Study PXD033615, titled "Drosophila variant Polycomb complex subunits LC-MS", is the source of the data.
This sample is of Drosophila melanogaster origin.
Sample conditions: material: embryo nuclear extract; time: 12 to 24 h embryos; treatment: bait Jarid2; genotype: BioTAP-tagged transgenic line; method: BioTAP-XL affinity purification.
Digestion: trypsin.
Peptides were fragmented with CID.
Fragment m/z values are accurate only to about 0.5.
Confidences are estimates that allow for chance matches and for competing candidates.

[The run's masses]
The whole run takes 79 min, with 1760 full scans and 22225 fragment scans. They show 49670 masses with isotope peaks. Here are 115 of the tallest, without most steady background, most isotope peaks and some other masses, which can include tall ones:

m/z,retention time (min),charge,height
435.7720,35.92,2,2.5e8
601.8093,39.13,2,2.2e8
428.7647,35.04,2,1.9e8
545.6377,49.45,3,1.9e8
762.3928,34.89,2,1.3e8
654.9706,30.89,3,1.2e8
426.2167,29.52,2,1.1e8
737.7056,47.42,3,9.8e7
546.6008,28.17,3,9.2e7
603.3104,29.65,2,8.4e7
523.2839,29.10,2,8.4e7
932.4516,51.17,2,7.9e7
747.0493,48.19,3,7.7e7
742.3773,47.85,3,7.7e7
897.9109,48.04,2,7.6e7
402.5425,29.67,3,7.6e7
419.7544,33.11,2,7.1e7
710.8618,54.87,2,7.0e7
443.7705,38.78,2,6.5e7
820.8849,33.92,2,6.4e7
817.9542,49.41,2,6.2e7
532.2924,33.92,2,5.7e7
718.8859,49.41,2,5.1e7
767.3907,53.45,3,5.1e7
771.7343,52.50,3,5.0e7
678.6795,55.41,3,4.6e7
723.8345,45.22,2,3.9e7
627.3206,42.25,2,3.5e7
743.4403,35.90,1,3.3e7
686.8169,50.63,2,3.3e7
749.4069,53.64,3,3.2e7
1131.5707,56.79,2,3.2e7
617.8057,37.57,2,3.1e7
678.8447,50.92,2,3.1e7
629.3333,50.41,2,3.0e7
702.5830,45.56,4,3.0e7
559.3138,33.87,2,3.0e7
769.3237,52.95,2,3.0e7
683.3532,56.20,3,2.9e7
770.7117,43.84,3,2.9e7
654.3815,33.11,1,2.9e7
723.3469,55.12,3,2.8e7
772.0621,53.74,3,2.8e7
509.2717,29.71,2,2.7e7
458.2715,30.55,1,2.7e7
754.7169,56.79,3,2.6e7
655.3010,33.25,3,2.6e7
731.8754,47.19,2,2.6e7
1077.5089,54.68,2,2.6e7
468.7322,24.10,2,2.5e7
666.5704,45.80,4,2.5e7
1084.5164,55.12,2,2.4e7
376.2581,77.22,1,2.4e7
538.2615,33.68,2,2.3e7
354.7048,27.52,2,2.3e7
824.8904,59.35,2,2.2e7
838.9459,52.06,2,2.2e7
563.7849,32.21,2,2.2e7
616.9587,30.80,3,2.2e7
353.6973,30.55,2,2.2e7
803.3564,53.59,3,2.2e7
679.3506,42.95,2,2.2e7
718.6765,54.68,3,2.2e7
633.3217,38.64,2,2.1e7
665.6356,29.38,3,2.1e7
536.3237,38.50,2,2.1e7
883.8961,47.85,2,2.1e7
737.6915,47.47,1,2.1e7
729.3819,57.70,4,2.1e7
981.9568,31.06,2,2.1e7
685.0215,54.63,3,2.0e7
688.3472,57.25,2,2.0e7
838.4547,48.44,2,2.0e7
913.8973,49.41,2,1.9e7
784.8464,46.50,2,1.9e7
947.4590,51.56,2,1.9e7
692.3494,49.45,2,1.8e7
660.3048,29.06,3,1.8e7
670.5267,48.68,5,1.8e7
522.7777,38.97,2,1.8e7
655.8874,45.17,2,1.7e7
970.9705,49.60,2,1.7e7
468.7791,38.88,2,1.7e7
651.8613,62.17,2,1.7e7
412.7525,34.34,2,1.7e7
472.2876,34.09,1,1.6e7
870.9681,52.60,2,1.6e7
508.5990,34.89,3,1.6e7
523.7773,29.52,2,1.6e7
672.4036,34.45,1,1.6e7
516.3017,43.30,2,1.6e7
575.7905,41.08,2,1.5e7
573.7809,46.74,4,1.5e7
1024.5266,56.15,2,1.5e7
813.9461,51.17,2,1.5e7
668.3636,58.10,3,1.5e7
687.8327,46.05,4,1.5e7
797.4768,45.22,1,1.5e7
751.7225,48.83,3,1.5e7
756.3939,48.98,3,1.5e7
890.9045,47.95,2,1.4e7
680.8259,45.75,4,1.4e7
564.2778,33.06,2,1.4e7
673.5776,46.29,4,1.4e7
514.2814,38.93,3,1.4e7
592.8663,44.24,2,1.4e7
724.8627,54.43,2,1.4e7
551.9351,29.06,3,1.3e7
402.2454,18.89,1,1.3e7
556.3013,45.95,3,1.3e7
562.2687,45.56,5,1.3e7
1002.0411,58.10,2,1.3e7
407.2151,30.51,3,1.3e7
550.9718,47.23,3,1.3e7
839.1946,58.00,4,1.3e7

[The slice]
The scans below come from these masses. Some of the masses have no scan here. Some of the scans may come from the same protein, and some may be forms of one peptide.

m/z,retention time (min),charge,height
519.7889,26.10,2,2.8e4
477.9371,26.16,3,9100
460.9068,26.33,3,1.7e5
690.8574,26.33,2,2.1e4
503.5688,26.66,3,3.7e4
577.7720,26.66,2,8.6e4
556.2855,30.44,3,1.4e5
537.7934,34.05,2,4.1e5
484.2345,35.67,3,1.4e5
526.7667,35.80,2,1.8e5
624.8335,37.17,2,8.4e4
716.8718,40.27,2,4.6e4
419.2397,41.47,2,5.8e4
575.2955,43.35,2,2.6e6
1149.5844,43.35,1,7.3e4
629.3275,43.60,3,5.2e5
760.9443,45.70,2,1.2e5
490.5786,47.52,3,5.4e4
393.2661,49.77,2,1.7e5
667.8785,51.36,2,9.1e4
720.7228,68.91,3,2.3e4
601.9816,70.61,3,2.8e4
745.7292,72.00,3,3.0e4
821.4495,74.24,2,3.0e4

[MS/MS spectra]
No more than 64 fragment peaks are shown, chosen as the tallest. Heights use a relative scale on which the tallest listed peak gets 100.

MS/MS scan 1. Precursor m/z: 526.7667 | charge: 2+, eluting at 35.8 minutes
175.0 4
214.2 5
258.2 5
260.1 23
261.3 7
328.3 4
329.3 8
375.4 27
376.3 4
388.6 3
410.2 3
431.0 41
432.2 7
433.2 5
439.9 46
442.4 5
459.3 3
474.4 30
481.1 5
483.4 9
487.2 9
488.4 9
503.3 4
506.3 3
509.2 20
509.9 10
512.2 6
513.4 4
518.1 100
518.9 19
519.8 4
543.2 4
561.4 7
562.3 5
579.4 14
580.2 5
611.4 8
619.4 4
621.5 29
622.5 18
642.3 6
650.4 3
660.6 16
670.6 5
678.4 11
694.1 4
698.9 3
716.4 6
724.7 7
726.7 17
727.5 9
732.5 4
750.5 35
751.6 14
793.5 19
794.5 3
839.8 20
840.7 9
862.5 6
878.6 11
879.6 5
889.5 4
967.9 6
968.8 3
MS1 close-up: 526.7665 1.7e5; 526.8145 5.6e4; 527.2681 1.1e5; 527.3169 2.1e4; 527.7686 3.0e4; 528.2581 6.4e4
Sequence: SSQEFVDLK
How sure: 99%
Protein: LD34181p (SA1, Q9VM62)
Fragment annotation:
y3	375.4
y3 13C	376.3
y7-H2O^2	431.0
b4	432.2
y7^2	439.9
y4	474.4
y8^2	483.4
precursor-H2O^2	518.1
b5-H2O	561.4
b5	579.4
b5 13C	580.2
y5	621.5
b6	678.4
y6-H2O	732.5
y6	750.5
y6 13C	751.6
b7	793.5
b7 13C	794.5
y7	878.6
y7 13C	879.6
b8-NH3	889.5

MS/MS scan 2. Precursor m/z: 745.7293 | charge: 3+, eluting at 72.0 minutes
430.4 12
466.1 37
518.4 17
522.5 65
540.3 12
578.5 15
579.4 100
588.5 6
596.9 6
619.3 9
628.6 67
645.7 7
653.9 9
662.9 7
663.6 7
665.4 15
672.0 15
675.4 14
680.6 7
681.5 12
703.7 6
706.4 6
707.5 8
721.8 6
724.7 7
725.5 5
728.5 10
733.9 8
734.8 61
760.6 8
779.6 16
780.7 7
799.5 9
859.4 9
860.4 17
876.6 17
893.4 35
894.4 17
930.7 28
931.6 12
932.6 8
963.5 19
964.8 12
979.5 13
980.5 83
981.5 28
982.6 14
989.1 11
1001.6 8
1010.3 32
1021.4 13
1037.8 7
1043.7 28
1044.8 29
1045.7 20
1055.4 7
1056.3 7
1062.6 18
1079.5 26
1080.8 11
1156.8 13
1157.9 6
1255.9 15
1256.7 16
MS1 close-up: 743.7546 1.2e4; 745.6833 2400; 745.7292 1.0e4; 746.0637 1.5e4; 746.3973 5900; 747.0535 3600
Sequence: LM[+15.9949]TALVDVALLVSNNFDNAAK
How sure: 99%
Protein: LD34181p (SA1, Q9VM62)
Fragment annotation:
b9^2	466.1
y5	518.4
b10^2	522.5
y10^2	540.3
y11^2	596.9
b12^2	628.6
b6	645.7
b13-H2O^2	662.9
y6	665.4
b13^2	672.0
b7	760.6
y7	779.6
y7 13C	780.7
b8 or b16^2	859.4
y8	893.4
y8 13C	894.4
b9	930.7
b9 13C	931.6
y9-NH3	963.5
y9	980.5
y9 13C	981.5
b10	1043.7
y10	1079.5
b11	1156.8
b11 13C	1157.9
b12	1255.9

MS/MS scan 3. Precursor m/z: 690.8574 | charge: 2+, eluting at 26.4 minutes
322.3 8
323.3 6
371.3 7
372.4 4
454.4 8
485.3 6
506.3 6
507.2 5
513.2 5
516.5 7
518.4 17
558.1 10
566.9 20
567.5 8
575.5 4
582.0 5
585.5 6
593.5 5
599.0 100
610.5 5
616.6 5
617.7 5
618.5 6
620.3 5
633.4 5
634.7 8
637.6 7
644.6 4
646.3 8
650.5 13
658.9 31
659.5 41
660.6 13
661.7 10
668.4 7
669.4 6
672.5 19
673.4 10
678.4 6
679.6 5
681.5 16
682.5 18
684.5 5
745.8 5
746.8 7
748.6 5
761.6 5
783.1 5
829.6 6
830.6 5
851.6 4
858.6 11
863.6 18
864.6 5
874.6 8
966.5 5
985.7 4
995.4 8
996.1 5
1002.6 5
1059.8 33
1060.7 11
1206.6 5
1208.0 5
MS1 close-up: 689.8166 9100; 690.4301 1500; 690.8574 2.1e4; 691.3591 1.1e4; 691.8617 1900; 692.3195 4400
Sequence: IAHGQLQDM[+15.9949]PVR
How sure: 99%
Protein: SD06626p (Chro, Q8T9D1)
Fragment annotation:
b3	322.3
y3	371.3
y4	518.4
y10^2	599.0
y5	633.4
y11^2	634.7
b7	748.6
y6	761.6
b8	863.6
b8 13C	864.6
y7	874.6
y8	1002.6
y9	1059.8
y9 13C	1060.7

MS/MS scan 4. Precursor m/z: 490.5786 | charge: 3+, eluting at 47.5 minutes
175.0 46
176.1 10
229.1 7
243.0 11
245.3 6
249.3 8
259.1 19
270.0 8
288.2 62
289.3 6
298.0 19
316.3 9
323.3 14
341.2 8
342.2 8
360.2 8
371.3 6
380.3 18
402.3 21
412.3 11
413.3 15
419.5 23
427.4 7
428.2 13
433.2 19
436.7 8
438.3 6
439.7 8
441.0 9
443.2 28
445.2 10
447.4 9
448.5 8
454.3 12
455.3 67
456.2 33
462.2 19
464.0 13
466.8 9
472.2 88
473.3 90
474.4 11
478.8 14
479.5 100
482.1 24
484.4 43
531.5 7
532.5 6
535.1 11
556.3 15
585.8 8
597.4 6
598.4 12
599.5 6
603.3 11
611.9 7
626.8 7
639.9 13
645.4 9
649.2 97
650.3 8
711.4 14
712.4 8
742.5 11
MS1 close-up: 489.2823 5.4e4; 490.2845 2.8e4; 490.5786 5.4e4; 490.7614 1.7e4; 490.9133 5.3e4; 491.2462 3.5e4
Sequence: FTWYINNEQVR
How sure: 70%
Fragment annotation:
y1	175.0
b2	249.3
y5^2	323.3
y6-H2O^2	371.3
y6^2	380.3
y3	402.3
b6^2	413.3
y7^2	436.7
b4	598.4
y5	645.4
b5	711.4
b5 13C	712.4

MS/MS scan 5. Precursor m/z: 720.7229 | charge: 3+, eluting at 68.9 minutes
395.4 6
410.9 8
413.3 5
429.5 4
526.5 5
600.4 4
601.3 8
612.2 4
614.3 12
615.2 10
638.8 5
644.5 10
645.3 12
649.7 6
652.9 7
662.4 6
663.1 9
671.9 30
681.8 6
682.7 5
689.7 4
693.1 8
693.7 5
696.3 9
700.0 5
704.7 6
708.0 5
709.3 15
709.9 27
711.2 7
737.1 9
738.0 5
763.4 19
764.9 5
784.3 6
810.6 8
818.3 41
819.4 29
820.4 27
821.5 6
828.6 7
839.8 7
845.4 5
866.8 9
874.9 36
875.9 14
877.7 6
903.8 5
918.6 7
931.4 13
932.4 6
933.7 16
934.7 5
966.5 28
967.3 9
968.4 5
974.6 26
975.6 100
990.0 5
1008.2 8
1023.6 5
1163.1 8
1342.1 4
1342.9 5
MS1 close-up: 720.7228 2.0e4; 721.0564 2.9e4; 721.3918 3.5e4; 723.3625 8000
Sequence: VLSILYSSHNLNPWELFK
How sure: 99%
Protein: LD34181p (SA1, Q9VM62)
Fragment annotation:
b4	413.3
b5	526.5
b11^2	614.3
y11^2	693.1
y13^2	818.3
b8-H2O	845.4
y14^2	874.9
b15^2	877.7
y15^2	931.4
y7 or b16^2	933.7
y16^2	974.6

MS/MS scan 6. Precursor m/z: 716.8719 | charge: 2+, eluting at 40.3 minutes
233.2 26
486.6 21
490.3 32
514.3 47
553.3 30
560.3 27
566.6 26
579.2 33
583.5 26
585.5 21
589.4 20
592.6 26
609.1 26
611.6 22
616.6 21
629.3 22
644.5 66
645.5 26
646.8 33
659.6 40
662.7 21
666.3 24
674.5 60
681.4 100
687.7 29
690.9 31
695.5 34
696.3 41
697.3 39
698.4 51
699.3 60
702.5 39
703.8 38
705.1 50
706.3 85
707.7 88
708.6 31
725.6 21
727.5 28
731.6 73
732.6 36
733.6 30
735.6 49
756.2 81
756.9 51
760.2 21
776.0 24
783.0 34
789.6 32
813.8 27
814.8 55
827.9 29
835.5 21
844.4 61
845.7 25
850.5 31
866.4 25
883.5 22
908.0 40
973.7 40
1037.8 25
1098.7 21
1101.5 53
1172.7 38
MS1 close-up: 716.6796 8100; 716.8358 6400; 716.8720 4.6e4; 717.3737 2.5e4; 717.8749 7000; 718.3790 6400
Sequence: M[+15.9949]LAQEISPTEIGK
How sure: 99%
Protein: SD06626p (Chro, Q8T9D1)
Fragment annotation:
a2	233.2
b5	589.4
y6	644.5
y6 13C	645.5
b6	702.5
precursor-H2O^2	707.7
y7	731.6
y7 13C	732.6
b7	789.6
y8	844.4
y9	973.7
b10-H2O	1098.7
y10	1101.5
y11	1172.7

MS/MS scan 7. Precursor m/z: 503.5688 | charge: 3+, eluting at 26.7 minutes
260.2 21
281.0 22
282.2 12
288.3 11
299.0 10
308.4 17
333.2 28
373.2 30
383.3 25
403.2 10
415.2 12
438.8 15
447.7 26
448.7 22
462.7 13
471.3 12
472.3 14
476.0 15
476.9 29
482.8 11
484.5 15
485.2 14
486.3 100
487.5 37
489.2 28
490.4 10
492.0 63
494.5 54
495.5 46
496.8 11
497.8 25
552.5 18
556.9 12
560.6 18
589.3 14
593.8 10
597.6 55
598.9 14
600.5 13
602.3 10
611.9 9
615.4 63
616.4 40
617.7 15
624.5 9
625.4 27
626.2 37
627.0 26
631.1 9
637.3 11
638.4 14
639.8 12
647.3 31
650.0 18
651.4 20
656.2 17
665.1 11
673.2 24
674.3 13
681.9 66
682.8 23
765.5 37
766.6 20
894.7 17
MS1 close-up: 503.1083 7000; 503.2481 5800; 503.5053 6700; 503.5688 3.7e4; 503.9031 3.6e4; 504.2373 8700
Sequence: RSELEENM[+15.9949]DEIK
How sure: 99%
Protein: LD34181p (SA1, Q9VM62)
Fragment annotation:
y2	260.2
b5^2	308.4
b3 or b6^2	373.2
y6^2	383.3
y7^2	447.7
b4	486.3
precursor-H2O^3	497.8
b5	615.4
b10^2	625.4
y5	651.4
b11^2	681.9
y6	765.5
y6 13C	766.6

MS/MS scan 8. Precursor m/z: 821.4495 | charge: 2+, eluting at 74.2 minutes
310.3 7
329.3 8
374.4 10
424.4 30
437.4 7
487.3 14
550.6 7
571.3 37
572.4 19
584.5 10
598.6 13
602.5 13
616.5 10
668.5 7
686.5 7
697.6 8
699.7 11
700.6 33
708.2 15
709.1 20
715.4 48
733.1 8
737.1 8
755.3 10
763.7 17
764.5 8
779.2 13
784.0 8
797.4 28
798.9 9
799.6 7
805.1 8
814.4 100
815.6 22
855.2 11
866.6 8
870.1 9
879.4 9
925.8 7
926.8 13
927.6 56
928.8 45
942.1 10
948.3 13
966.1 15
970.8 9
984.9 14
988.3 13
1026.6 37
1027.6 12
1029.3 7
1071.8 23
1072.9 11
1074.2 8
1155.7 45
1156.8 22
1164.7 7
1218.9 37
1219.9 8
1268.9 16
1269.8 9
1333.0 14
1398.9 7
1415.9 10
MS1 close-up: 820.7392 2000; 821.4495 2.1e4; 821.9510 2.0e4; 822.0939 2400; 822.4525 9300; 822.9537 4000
Sequence: LLFLEVLNEFNYK
How sure: 99%
Protein: LD34181p (SA1, Q9VM62)
Fragment annotation:
y2	310.3
b3	374.4
y3	424.4
b4	487.3
y4	571.3
b5-H2O	598.6
b5	616.5
b6-H2O	697.6
y5	700.6
b6	715.4
y6-NH3	797.4
y6	814.4
y6 13C	815.6
b8-NH3	925.8
y7	927.6
y8	1026.6
y8 13C	1027.6
b9	1071.8
b9 13C	1072.9
y9	1155.7
y9 13C	1156.8
b10	1218.9
b10 13C	1219.9
y10	1268.9
y10 13C	1269.8
y11-NH3	1398.9
y11	1415.9

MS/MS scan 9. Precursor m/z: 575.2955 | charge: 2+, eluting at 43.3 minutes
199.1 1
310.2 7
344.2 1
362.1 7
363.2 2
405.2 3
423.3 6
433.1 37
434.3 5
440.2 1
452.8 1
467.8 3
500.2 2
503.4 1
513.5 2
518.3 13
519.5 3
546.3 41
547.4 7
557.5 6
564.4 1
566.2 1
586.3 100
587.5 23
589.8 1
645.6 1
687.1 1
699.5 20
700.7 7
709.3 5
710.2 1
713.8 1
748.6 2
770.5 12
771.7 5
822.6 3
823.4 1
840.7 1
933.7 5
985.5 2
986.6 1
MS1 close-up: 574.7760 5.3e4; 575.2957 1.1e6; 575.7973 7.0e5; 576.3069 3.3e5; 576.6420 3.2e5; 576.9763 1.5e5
Sequence: ESYAIYIYK
How sure: 99%
Protein: Histone H2B (His2B, P02283)
Fragment annotation:
y2	310.2
b3-H2O	362.1
b3-H2O 13C	363.2
y3	423.3
b4-H2O	433.1
b4-H2O 13C	434.3
b5-H2O	546.3
b5-H2O 13C	547.4
y4	586.3
y4 13C	587.5
y5	699.5
y5 13C	700.7
b6-H2O	709.3
b6-H2O 13C	710.2
y6	770.5
y6 13C	771.7
b7-H2O	822.6
y7	933.7

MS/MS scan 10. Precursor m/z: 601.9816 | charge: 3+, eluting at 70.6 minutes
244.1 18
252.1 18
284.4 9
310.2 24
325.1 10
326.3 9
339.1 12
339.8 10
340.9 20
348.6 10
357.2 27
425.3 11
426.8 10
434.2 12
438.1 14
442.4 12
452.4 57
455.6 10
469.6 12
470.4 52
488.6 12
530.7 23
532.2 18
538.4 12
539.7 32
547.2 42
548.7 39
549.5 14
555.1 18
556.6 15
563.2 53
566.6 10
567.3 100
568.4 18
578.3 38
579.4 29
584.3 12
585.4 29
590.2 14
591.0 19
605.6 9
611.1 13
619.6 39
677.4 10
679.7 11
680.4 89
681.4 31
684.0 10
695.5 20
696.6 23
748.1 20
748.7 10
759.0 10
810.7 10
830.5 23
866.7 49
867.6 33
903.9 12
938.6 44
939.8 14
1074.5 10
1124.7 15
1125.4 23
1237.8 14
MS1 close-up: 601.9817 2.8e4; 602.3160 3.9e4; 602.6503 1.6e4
Sequence: NPIASIVDQWIEQYK
How sure: 99%
Protein: LD34181p (SA1, Q9VM62)
Fragment annotation:
y4^2	284.4
y2	310.2
b3	325.1
y5^2	340.9
b7^2	348.6
y3	438.1
b10^2	563.2
y4	567.3
y4 13C	568.4
b11^2	619.6
y5	680.4
y5 13C	681.4
b12^2	684.0
b7	695.5
b13^2	748.1
y6	866.7
y6 13C	867.6
b9	938.6
b9 13C	939.8
b10	1124.7
b11	1237.8

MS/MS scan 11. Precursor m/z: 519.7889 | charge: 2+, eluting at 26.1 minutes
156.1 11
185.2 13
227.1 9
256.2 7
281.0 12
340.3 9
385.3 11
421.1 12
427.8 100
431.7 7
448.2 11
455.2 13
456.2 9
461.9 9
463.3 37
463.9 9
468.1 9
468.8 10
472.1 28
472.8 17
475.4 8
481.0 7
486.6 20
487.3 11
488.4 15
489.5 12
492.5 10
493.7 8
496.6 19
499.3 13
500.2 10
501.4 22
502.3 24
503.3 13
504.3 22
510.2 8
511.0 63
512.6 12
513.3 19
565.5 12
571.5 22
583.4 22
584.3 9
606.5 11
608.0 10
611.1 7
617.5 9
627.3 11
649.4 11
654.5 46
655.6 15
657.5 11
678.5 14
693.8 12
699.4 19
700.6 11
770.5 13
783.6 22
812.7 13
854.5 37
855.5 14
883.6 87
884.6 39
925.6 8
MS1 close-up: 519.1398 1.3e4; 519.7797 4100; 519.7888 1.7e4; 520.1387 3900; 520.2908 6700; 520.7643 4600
Sequence: IAAEASRLAH
How sure: 99%
Protein: Histone H2B (His2B, P02283)
Fragment annotation:
y1	156.1
b2	185.2
y2	227.1
b3	256.2
y3	340.3
b4	385.3
y8^2	427.8
y9^2	463.3
y4	496.6
precursor-H2O^2	511.0
y5-H2O	565.5
y5	583.4
y5 13C	584.3
y6	654.5
y6 13C	655.6
b7	699.4
y7	783.6
b8	812.7
y8	854.5
y8 13C	855.5
b9	883.6
b9 13C	884.6
y9	925.6

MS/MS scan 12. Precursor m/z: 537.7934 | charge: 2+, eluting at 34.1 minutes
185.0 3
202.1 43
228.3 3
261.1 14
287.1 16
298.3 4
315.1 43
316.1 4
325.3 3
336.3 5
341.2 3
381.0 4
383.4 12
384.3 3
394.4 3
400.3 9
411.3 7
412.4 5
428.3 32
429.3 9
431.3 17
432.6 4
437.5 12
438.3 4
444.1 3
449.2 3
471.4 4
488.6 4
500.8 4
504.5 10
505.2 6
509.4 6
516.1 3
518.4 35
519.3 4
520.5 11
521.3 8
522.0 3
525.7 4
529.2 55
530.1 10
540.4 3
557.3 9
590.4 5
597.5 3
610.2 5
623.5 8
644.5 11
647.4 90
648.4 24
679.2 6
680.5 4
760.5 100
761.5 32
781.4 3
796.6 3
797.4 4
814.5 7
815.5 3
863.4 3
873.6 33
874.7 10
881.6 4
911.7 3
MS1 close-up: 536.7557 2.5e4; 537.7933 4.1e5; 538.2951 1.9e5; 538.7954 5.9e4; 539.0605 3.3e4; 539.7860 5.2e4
Sequence: SNIIESAVNK
How sure: 99%
Protein: LD34181p (SA1, Q9VM62)
Fragment annotation:
b2-NH3	185.0
b2	202.1
y2	261.1
a3	287.1
b3-NH3	298.3
b3	315.1
a4	400.3
b4-NH3	411.3
b4	428.3
b4 13C	429.3
y4	431.3
y8^2	437.5
y5	518.4
y5 13C	519.3
precursor-H2O^2	529.2
b5	557.3
b6	644.5
y6	647.4
y6 13C	648.4
y7	760.5
y7 13C	761.5
b8-NH3	797.4
b8	814.5
b8 13C	815.5
y8	873.6
y8 13C	874.7

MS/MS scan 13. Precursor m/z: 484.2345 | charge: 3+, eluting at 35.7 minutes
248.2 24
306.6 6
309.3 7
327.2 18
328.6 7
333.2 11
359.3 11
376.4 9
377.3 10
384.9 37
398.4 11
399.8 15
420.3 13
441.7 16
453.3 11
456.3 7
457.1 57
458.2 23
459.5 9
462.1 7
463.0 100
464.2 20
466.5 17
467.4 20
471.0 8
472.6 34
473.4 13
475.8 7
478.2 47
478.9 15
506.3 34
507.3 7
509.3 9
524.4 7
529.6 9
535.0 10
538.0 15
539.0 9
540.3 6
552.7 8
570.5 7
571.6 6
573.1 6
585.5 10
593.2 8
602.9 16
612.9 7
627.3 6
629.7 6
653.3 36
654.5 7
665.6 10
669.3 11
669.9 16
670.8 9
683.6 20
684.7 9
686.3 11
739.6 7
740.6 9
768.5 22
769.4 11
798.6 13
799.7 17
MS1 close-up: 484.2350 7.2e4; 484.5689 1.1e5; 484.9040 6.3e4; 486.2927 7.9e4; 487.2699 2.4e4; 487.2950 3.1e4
Sequence: LFHLTADM[+15.9949]EETK
How sure: 99%
Protein: LD34181p (SA1, Q9VM62)
Fragment annotation:
y2	248.2
y3-H2O	359.3
y3	377.3
y6^2	384.9
b3	398.4
b7^2	399.8
y7^2	420.3
y8^2	471.0
precursor-H2O^3	478.2
y4	506.3
y4 13C	507.3
b9^2	538.0
y5	653.3
y5 13C	654.5
y11^2	669.3
b6	683.6
b6 13C	684.7
y6	768.5
y6 13C	769.4
b7	798.6

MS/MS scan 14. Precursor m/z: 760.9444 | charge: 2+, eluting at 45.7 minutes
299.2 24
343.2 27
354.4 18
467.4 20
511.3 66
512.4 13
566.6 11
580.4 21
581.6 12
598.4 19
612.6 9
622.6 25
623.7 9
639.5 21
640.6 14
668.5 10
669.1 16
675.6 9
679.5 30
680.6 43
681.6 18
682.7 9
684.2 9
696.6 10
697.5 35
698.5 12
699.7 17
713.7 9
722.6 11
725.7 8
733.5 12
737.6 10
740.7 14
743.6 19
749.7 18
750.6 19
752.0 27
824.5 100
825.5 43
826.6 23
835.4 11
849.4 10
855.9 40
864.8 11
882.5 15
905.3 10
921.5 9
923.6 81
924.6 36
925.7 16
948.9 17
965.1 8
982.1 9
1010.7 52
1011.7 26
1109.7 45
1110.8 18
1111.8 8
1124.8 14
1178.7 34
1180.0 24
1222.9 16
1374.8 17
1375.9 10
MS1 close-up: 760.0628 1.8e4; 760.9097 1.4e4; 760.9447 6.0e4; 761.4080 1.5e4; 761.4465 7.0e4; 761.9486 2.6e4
Sequence: NALISVVGQQPAPVK
How sure: 99%
Protein: Negative elongation factor A (Nelf-A, Q86NP2)
Fragment annotation:
b3	299.2
y3	343.2
y5	511.3
y5 13C	512.4
b6-H2O	580.4
b6	598.4
y6	639.5
y13^2	668.5
b7-H2O	679.5
b7	697.5
b7 13C	698.5
precursor-H2O^2	752.0
y8	824.5
y8 13C	825.5
b9	882.5
y9	923.6
y9 13C	924.6
b10	1010.7
b10 13C	1011.7
y11	1109.7
y11 13C	1110.8
b12	1178.7
y12	1222.9
b14	1374.8
b14 13C	1375.9

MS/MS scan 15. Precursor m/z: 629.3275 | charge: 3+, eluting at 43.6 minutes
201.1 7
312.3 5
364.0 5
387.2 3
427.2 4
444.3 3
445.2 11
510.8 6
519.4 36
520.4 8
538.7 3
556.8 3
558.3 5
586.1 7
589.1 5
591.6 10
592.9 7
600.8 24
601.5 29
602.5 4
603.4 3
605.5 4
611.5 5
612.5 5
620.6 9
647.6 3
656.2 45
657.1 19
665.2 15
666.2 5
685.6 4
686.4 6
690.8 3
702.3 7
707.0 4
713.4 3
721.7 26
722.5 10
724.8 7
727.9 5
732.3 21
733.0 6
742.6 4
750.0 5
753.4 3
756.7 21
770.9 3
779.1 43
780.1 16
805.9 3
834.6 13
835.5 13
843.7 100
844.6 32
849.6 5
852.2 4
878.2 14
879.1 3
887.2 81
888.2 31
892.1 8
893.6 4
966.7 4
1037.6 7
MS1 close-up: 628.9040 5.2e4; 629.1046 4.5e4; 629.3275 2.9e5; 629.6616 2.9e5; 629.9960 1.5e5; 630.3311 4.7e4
Sequence: ISEDIQYPVDHTSIIR
How sure: 99%
Protein: LD34181p (SA1, Q9VM62)
Fragment annotation:
b2	201.1
b4-H2O	427.2
b4	445.2
y9^2	519.4
b5	558.3
y15^3 or y10-H2O^2	591.6
y10^2	600.8
y11^2	665.2
b6	686.4
y12^2	721.7
y13^2	779.1
y14-H2O^2	834.6
y14^2	843.7
b7	849.6
y15-H2O^2	878.2
y15^2	887.2
y9	1037.6

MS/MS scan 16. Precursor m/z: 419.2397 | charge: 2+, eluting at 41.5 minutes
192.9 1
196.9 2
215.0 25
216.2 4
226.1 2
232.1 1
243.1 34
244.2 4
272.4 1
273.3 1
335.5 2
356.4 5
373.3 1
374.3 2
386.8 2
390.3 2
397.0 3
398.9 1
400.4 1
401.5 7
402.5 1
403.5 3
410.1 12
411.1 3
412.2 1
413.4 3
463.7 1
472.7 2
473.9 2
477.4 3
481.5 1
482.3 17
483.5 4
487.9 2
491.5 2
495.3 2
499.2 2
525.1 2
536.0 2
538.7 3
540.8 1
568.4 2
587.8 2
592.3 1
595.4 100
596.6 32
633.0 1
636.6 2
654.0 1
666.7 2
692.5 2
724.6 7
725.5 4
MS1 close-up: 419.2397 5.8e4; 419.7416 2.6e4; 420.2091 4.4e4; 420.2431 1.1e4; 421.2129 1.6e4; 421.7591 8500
Sequence: LELFTSK
How sure: 95%
Protein: LD34181p (SA1, Q9VM62)
Fragment annotation:
a2	215.0
b2	243.1
b3	356.4
precursor-H2O^2	410.1
y4	482.3
y4 13C	483.5
y5	595.4
y5 13C	596.6
y6	724.6
y6 13C	725.5

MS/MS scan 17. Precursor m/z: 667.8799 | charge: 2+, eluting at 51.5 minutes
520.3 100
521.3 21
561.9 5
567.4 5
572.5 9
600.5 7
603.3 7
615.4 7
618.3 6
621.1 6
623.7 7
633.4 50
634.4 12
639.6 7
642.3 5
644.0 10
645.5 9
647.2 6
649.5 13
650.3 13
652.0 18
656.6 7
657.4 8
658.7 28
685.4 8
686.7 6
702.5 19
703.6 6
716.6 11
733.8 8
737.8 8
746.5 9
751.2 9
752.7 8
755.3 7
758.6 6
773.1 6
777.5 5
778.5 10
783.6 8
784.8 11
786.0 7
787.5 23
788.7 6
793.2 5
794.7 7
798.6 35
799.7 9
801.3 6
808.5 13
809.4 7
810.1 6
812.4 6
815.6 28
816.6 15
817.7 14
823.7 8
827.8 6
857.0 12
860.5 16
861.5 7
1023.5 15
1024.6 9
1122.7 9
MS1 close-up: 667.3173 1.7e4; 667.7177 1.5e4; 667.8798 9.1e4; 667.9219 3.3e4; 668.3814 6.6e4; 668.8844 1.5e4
Sequence: LVVYNIIPTM[+15.9949]R
How sure: 99%
Protein: LD34181p (SA1, Q9VM62)
Fragment annotation:
y4	520.3
y4 13C	521.3
y9^2	561.9
y5-H2O	615.4
y5	633.4
y5 13C	634.4
b6-NH3	685.4
b6	702.5
b6 13C	703.6
y6	746.5
a7	787.5
b7-NH3	798.6
b7-NH3 13C	799.7
b7	815.6
b7 13C	816.6
y7	860.5
y7 13C	861.5
y8	1023.5
y8 13C	1024.6
y9	1122.7

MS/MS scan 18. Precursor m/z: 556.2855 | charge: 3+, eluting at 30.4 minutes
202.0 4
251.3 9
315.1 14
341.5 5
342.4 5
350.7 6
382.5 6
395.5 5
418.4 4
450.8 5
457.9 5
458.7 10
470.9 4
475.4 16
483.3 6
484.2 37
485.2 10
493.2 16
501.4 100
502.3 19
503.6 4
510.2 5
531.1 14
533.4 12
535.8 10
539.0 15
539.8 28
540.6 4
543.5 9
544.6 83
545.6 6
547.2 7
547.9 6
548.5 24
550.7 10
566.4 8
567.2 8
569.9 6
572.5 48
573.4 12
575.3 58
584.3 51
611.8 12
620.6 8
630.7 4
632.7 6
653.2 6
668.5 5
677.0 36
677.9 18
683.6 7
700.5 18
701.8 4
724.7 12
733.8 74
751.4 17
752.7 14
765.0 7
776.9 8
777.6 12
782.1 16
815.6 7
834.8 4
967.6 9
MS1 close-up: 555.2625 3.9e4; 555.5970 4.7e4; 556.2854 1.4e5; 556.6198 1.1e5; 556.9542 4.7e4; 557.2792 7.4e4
Sequence: NSLLHGETDQAPVASK
How sure: 99%
Protein: LD34181p (SA1, Q9VM62)
Fragment annotation:
b2	202.0
y5^2	251.3
b3	315.1
y7^2	350.7
y9^2	458.7
b9-H2O^2	475.4
b9^2	484.2
y5	501.4
y5 13C	502.3
b10^2	548.5
precursor-H2O^3	550.7
y6	572.5
y6 13C	573.4
b11^2	584.3
y12^2	620.6
y13^2	677.0
y7	700.5
y14^2	733.8
b7	751.4
y15^2	776.9
y8	815.6
b9	967.6

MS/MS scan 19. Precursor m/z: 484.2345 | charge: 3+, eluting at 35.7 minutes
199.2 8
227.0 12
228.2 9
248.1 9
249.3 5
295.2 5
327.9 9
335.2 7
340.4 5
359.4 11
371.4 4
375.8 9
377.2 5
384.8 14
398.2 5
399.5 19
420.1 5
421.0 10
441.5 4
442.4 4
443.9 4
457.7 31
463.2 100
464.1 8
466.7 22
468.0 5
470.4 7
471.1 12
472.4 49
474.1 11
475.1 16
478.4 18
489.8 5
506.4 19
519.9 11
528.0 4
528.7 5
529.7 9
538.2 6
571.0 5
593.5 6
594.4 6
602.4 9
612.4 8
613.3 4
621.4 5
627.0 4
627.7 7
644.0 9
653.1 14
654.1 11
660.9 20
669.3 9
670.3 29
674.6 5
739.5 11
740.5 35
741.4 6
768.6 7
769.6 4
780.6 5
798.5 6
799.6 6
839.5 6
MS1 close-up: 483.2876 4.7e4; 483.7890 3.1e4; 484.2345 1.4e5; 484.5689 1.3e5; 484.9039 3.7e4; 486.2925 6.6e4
The same precursor as scan 13 and at about the same time. The peaks in common include that scan's b7, y2, y3, y4, y6^2, y7^2, y8^2 and y11^2.
Sequence: LFHLTADM[+15.9949]EETK
How sure: 99%
Protein: LD34181p (SA1, Q9VM62)
Fragment annotation:
y2	248.1
y6-H2O^2	375.8
y3	377.2
y6^2	384.8
b3	398.2
y7^2	420.1
y8^2	471.1
precursor-H2O^3	478.4
y4	506.4
b5-H2O	594.4
b10^2	602.4
b5	612.4
b5 13C	613.3
b11-H2O^2	644.0
y5 or b11^2	653.1
y11^2	669.3
b7	798.5
y7	839.5

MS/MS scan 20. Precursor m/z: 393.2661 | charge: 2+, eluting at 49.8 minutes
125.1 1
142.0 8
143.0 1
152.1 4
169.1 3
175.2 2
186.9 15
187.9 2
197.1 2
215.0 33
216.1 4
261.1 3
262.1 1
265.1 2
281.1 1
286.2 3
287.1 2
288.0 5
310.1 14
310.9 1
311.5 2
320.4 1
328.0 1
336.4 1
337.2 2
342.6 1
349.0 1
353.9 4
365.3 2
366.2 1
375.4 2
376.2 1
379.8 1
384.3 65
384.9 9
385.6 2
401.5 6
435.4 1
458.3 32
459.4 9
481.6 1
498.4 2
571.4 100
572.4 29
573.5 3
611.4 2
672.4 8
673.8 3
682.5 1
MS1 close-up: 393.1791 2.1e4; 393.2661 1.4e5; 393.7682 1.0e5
Sequence: TIGLLLR
How sure: 40%
Next best: TLGLLLR - 40%; TLALVLR - 15%
Protein: Titin (sls, Q9I7U4), if the peptide is right
Fragment annotation, taking the likeliest candidate:
a2	186.9
b2-H2O	197.1
b2	215.0
y5^2	286.2
y2	288.0
precursor-H2O^2	384.3
y5	571.4
y5 13C	572.4

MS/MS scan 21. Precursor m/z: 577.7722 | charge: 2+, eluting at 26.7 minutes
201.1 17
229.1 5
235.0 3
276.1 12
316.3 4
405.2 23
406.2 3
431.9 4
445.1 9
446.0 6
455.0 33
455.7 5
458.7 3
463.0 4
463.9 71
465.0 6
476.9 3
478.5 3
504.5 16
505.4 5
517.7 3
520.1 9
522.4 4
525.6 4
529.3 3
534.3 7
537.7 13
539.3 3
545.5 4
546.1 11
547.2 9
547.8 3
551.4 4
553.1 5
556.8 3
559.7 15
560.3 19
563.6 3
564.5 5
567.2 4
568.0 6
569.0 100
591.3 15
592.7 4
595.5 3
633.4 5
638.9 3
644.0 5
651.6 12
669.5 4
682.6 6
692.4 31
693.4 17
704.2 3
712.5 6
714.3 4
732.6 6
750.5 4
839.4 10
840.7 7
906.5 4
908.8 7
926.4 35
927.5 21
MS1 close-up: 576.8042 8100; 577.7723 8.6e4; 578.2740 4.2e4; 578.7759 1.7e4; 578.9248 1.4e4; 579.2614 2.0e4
Sequence: DISM[+15.9949]TSVETR
How sure: 99%
Protein: Regulatory protein zeste (prod, Q7JNE1)
Fragment annotation:
a2	201.1
b2	229.1
y2	276.1
b3	316.3
y3	405.2
y3 13C	406.2
b4-H2O	445.1
y8-H2O^2	455.0
y8^2	463.9
y4	504.5
y4 13C	505.4
precursor-H2O^2	569.0
y5	591.3
y6	692.4
y6 13C	693.4
b7	750.5
y7	839.4
y8	926.4
y8 13C	927.5

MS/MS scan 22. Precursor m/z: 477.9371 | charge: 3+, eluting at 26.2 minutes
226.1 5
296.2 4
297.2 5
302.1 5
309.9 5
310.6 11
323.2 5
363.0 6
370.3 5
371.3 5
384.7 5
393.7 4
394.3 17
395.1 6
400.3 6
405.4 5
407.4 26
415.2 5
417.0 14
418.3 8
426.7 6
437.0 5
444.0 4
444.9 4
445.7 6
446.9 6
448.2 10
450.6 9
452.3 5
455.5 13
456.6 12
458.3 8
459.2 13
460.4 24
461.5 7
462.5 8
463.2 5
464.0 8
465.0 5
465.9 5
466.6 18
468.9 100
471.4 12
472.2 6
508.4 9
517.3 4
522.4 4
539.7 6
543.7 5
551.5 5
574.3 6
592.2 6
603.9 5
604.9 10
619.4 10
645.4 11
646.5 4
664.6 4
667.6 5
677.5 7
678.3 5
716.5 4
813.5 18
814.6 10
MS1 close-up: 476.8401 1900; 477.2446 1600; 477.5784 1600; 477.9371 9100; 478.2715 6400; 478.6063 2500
Sequence: KPAPPQPAQVSSPK
How sure: 99%
Protein: Brahma associated protein 170kD (Bap170, A1Z6M0)
Fragment annotation:
b3	297.2
b6^2	310.6
b4 or b8^2	394.3
y4-H2O	400.3
y8^2	407.4
y4	418.3
y9^2	471.4
y5	517.3
b11^2	551.5
y12^2	603.9
b6	619.4
y6	645.4
y6 13C	646.5
y8	813.5
y8 13C	814.6

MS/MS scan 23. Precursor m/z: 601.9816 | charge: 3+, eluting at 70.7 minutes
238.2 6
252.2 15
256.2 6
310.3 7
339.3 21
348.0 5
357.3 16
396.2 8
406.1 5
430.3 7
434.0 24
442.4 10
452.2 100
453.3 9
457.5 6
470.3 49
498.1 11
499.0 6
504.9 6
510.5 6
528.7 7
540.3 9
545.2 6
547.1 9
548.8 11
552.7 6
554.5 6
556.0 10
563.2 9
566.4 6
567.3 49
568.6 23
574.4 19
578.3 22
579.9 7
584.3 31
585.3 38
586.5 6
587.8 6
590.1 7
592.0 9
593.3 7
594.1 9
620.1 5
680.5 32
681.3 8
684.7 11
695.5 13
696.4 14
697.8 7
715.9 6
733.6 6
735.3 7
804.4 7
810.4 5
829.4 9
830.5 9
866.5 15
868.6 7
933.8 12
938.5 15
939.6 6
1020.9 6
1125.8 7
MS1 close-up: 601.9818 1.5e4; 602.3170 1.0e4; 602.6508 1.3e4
The same precursor as scan 10 and at about the same time. Shared peaks include that scan's b7, b9, b10^2, y2, y4, y5 and y6.
Sequence: NPIASIVDQWIEQYK
How sure: 99%
Protein: LD34181p (SA1, Q9VM62)
Fragment annotation:
y2	310.3
b7-H2O^2	339.3
b4	396.2
y7^2	498.1
b10^2	563.2
y4	567.3
b6-H2O	578.3
y5	680.5
y5 13C	681.3
b7	695.5
b8	810.4
b14^2	829.4
y6	866.5
b9	938.5
b9 13C	939.6

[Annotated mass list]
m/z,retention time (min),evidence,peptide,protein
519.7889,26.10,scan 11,IAAEASRLAH,His2B
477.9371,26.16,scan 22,KPAPPQPAQVSSPK,Bap170
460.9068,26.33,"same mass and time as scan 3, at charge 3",IAHGQLQDM[+15.9949]PVR,Chro
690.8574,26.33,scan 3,IAHGQLQDM[+15.9949]PVR,Chro
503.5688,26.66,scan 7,RSELEENM[+15.9949]DEIK,SA1
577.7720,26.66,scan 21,DISM[+15.9949]TSVETR,prod
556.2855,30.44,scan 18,NSLLHGETDQAPVASK,SA1
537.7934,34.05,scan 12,SNIIESAVNK,SA1
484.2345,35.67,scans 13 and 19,LFHLTADM[+15.9949]EETK,SA1
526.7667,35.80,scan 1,SSQEFVDLK,SA1
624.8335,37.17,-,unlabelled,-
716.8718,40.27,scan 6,M[+15.9949]LAQEISPTEIGK,Chro
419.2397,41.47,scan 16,LELFTSK,SA1
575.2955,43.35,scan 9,ESYAIYIYK,His2B
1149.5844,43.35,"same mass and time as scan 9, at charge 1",ESYAIYIYK,His2B
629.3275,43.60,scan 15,ISEDIQYPVDHTSIIR,SA1
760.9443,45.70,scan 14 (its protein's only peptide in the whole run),NALISVVGQQPAPVK,Nelf-A (rests on one peptide)
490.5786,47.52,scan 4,FTWYINNEQVR (uncertain),-
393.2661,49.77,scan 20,TIGLLLR (only a guess),"sls, if the peptide is right"
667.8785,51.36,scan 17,LVVYNIIPTM[+15.9949]R,SA1
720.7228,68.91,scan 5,VLSILYSSHNLNPWELFK,SA1
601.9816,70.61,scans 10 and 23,NPIASIVDQWIEQYK,SA1
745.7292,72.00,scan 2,LM[+15.9949]TALVDVALLVSNNFDNAAK,SA1
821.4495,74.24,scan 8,LLFLEVLNEFNYK,SA1

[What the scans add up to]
- Scans 1, 2, 5, 7, 8, 10, 12, 13, 15, 16, 17, 18, 19 and 23: 12 peptides of LD34181p (SA1, Q9VM62). These scans cover residues 126-140, 164-179, 259-279, 304-315, 397-403, 469-480, 688-697, 729-746, 907-917, 978-986, 1033-1045 and 1082-1097 of its 1127 residues.
- Scans 3 and 6: 2 peptides of SD06626p (Chro, Q8T9D1). These scans cover residues 1-13 and 123-134 of its 926 residues.
- Scans 9 and 11: 2 peptides of Histone H2B (His2B, P02283). These scans cover residues 33-41 and 71-80 of its 123 residues.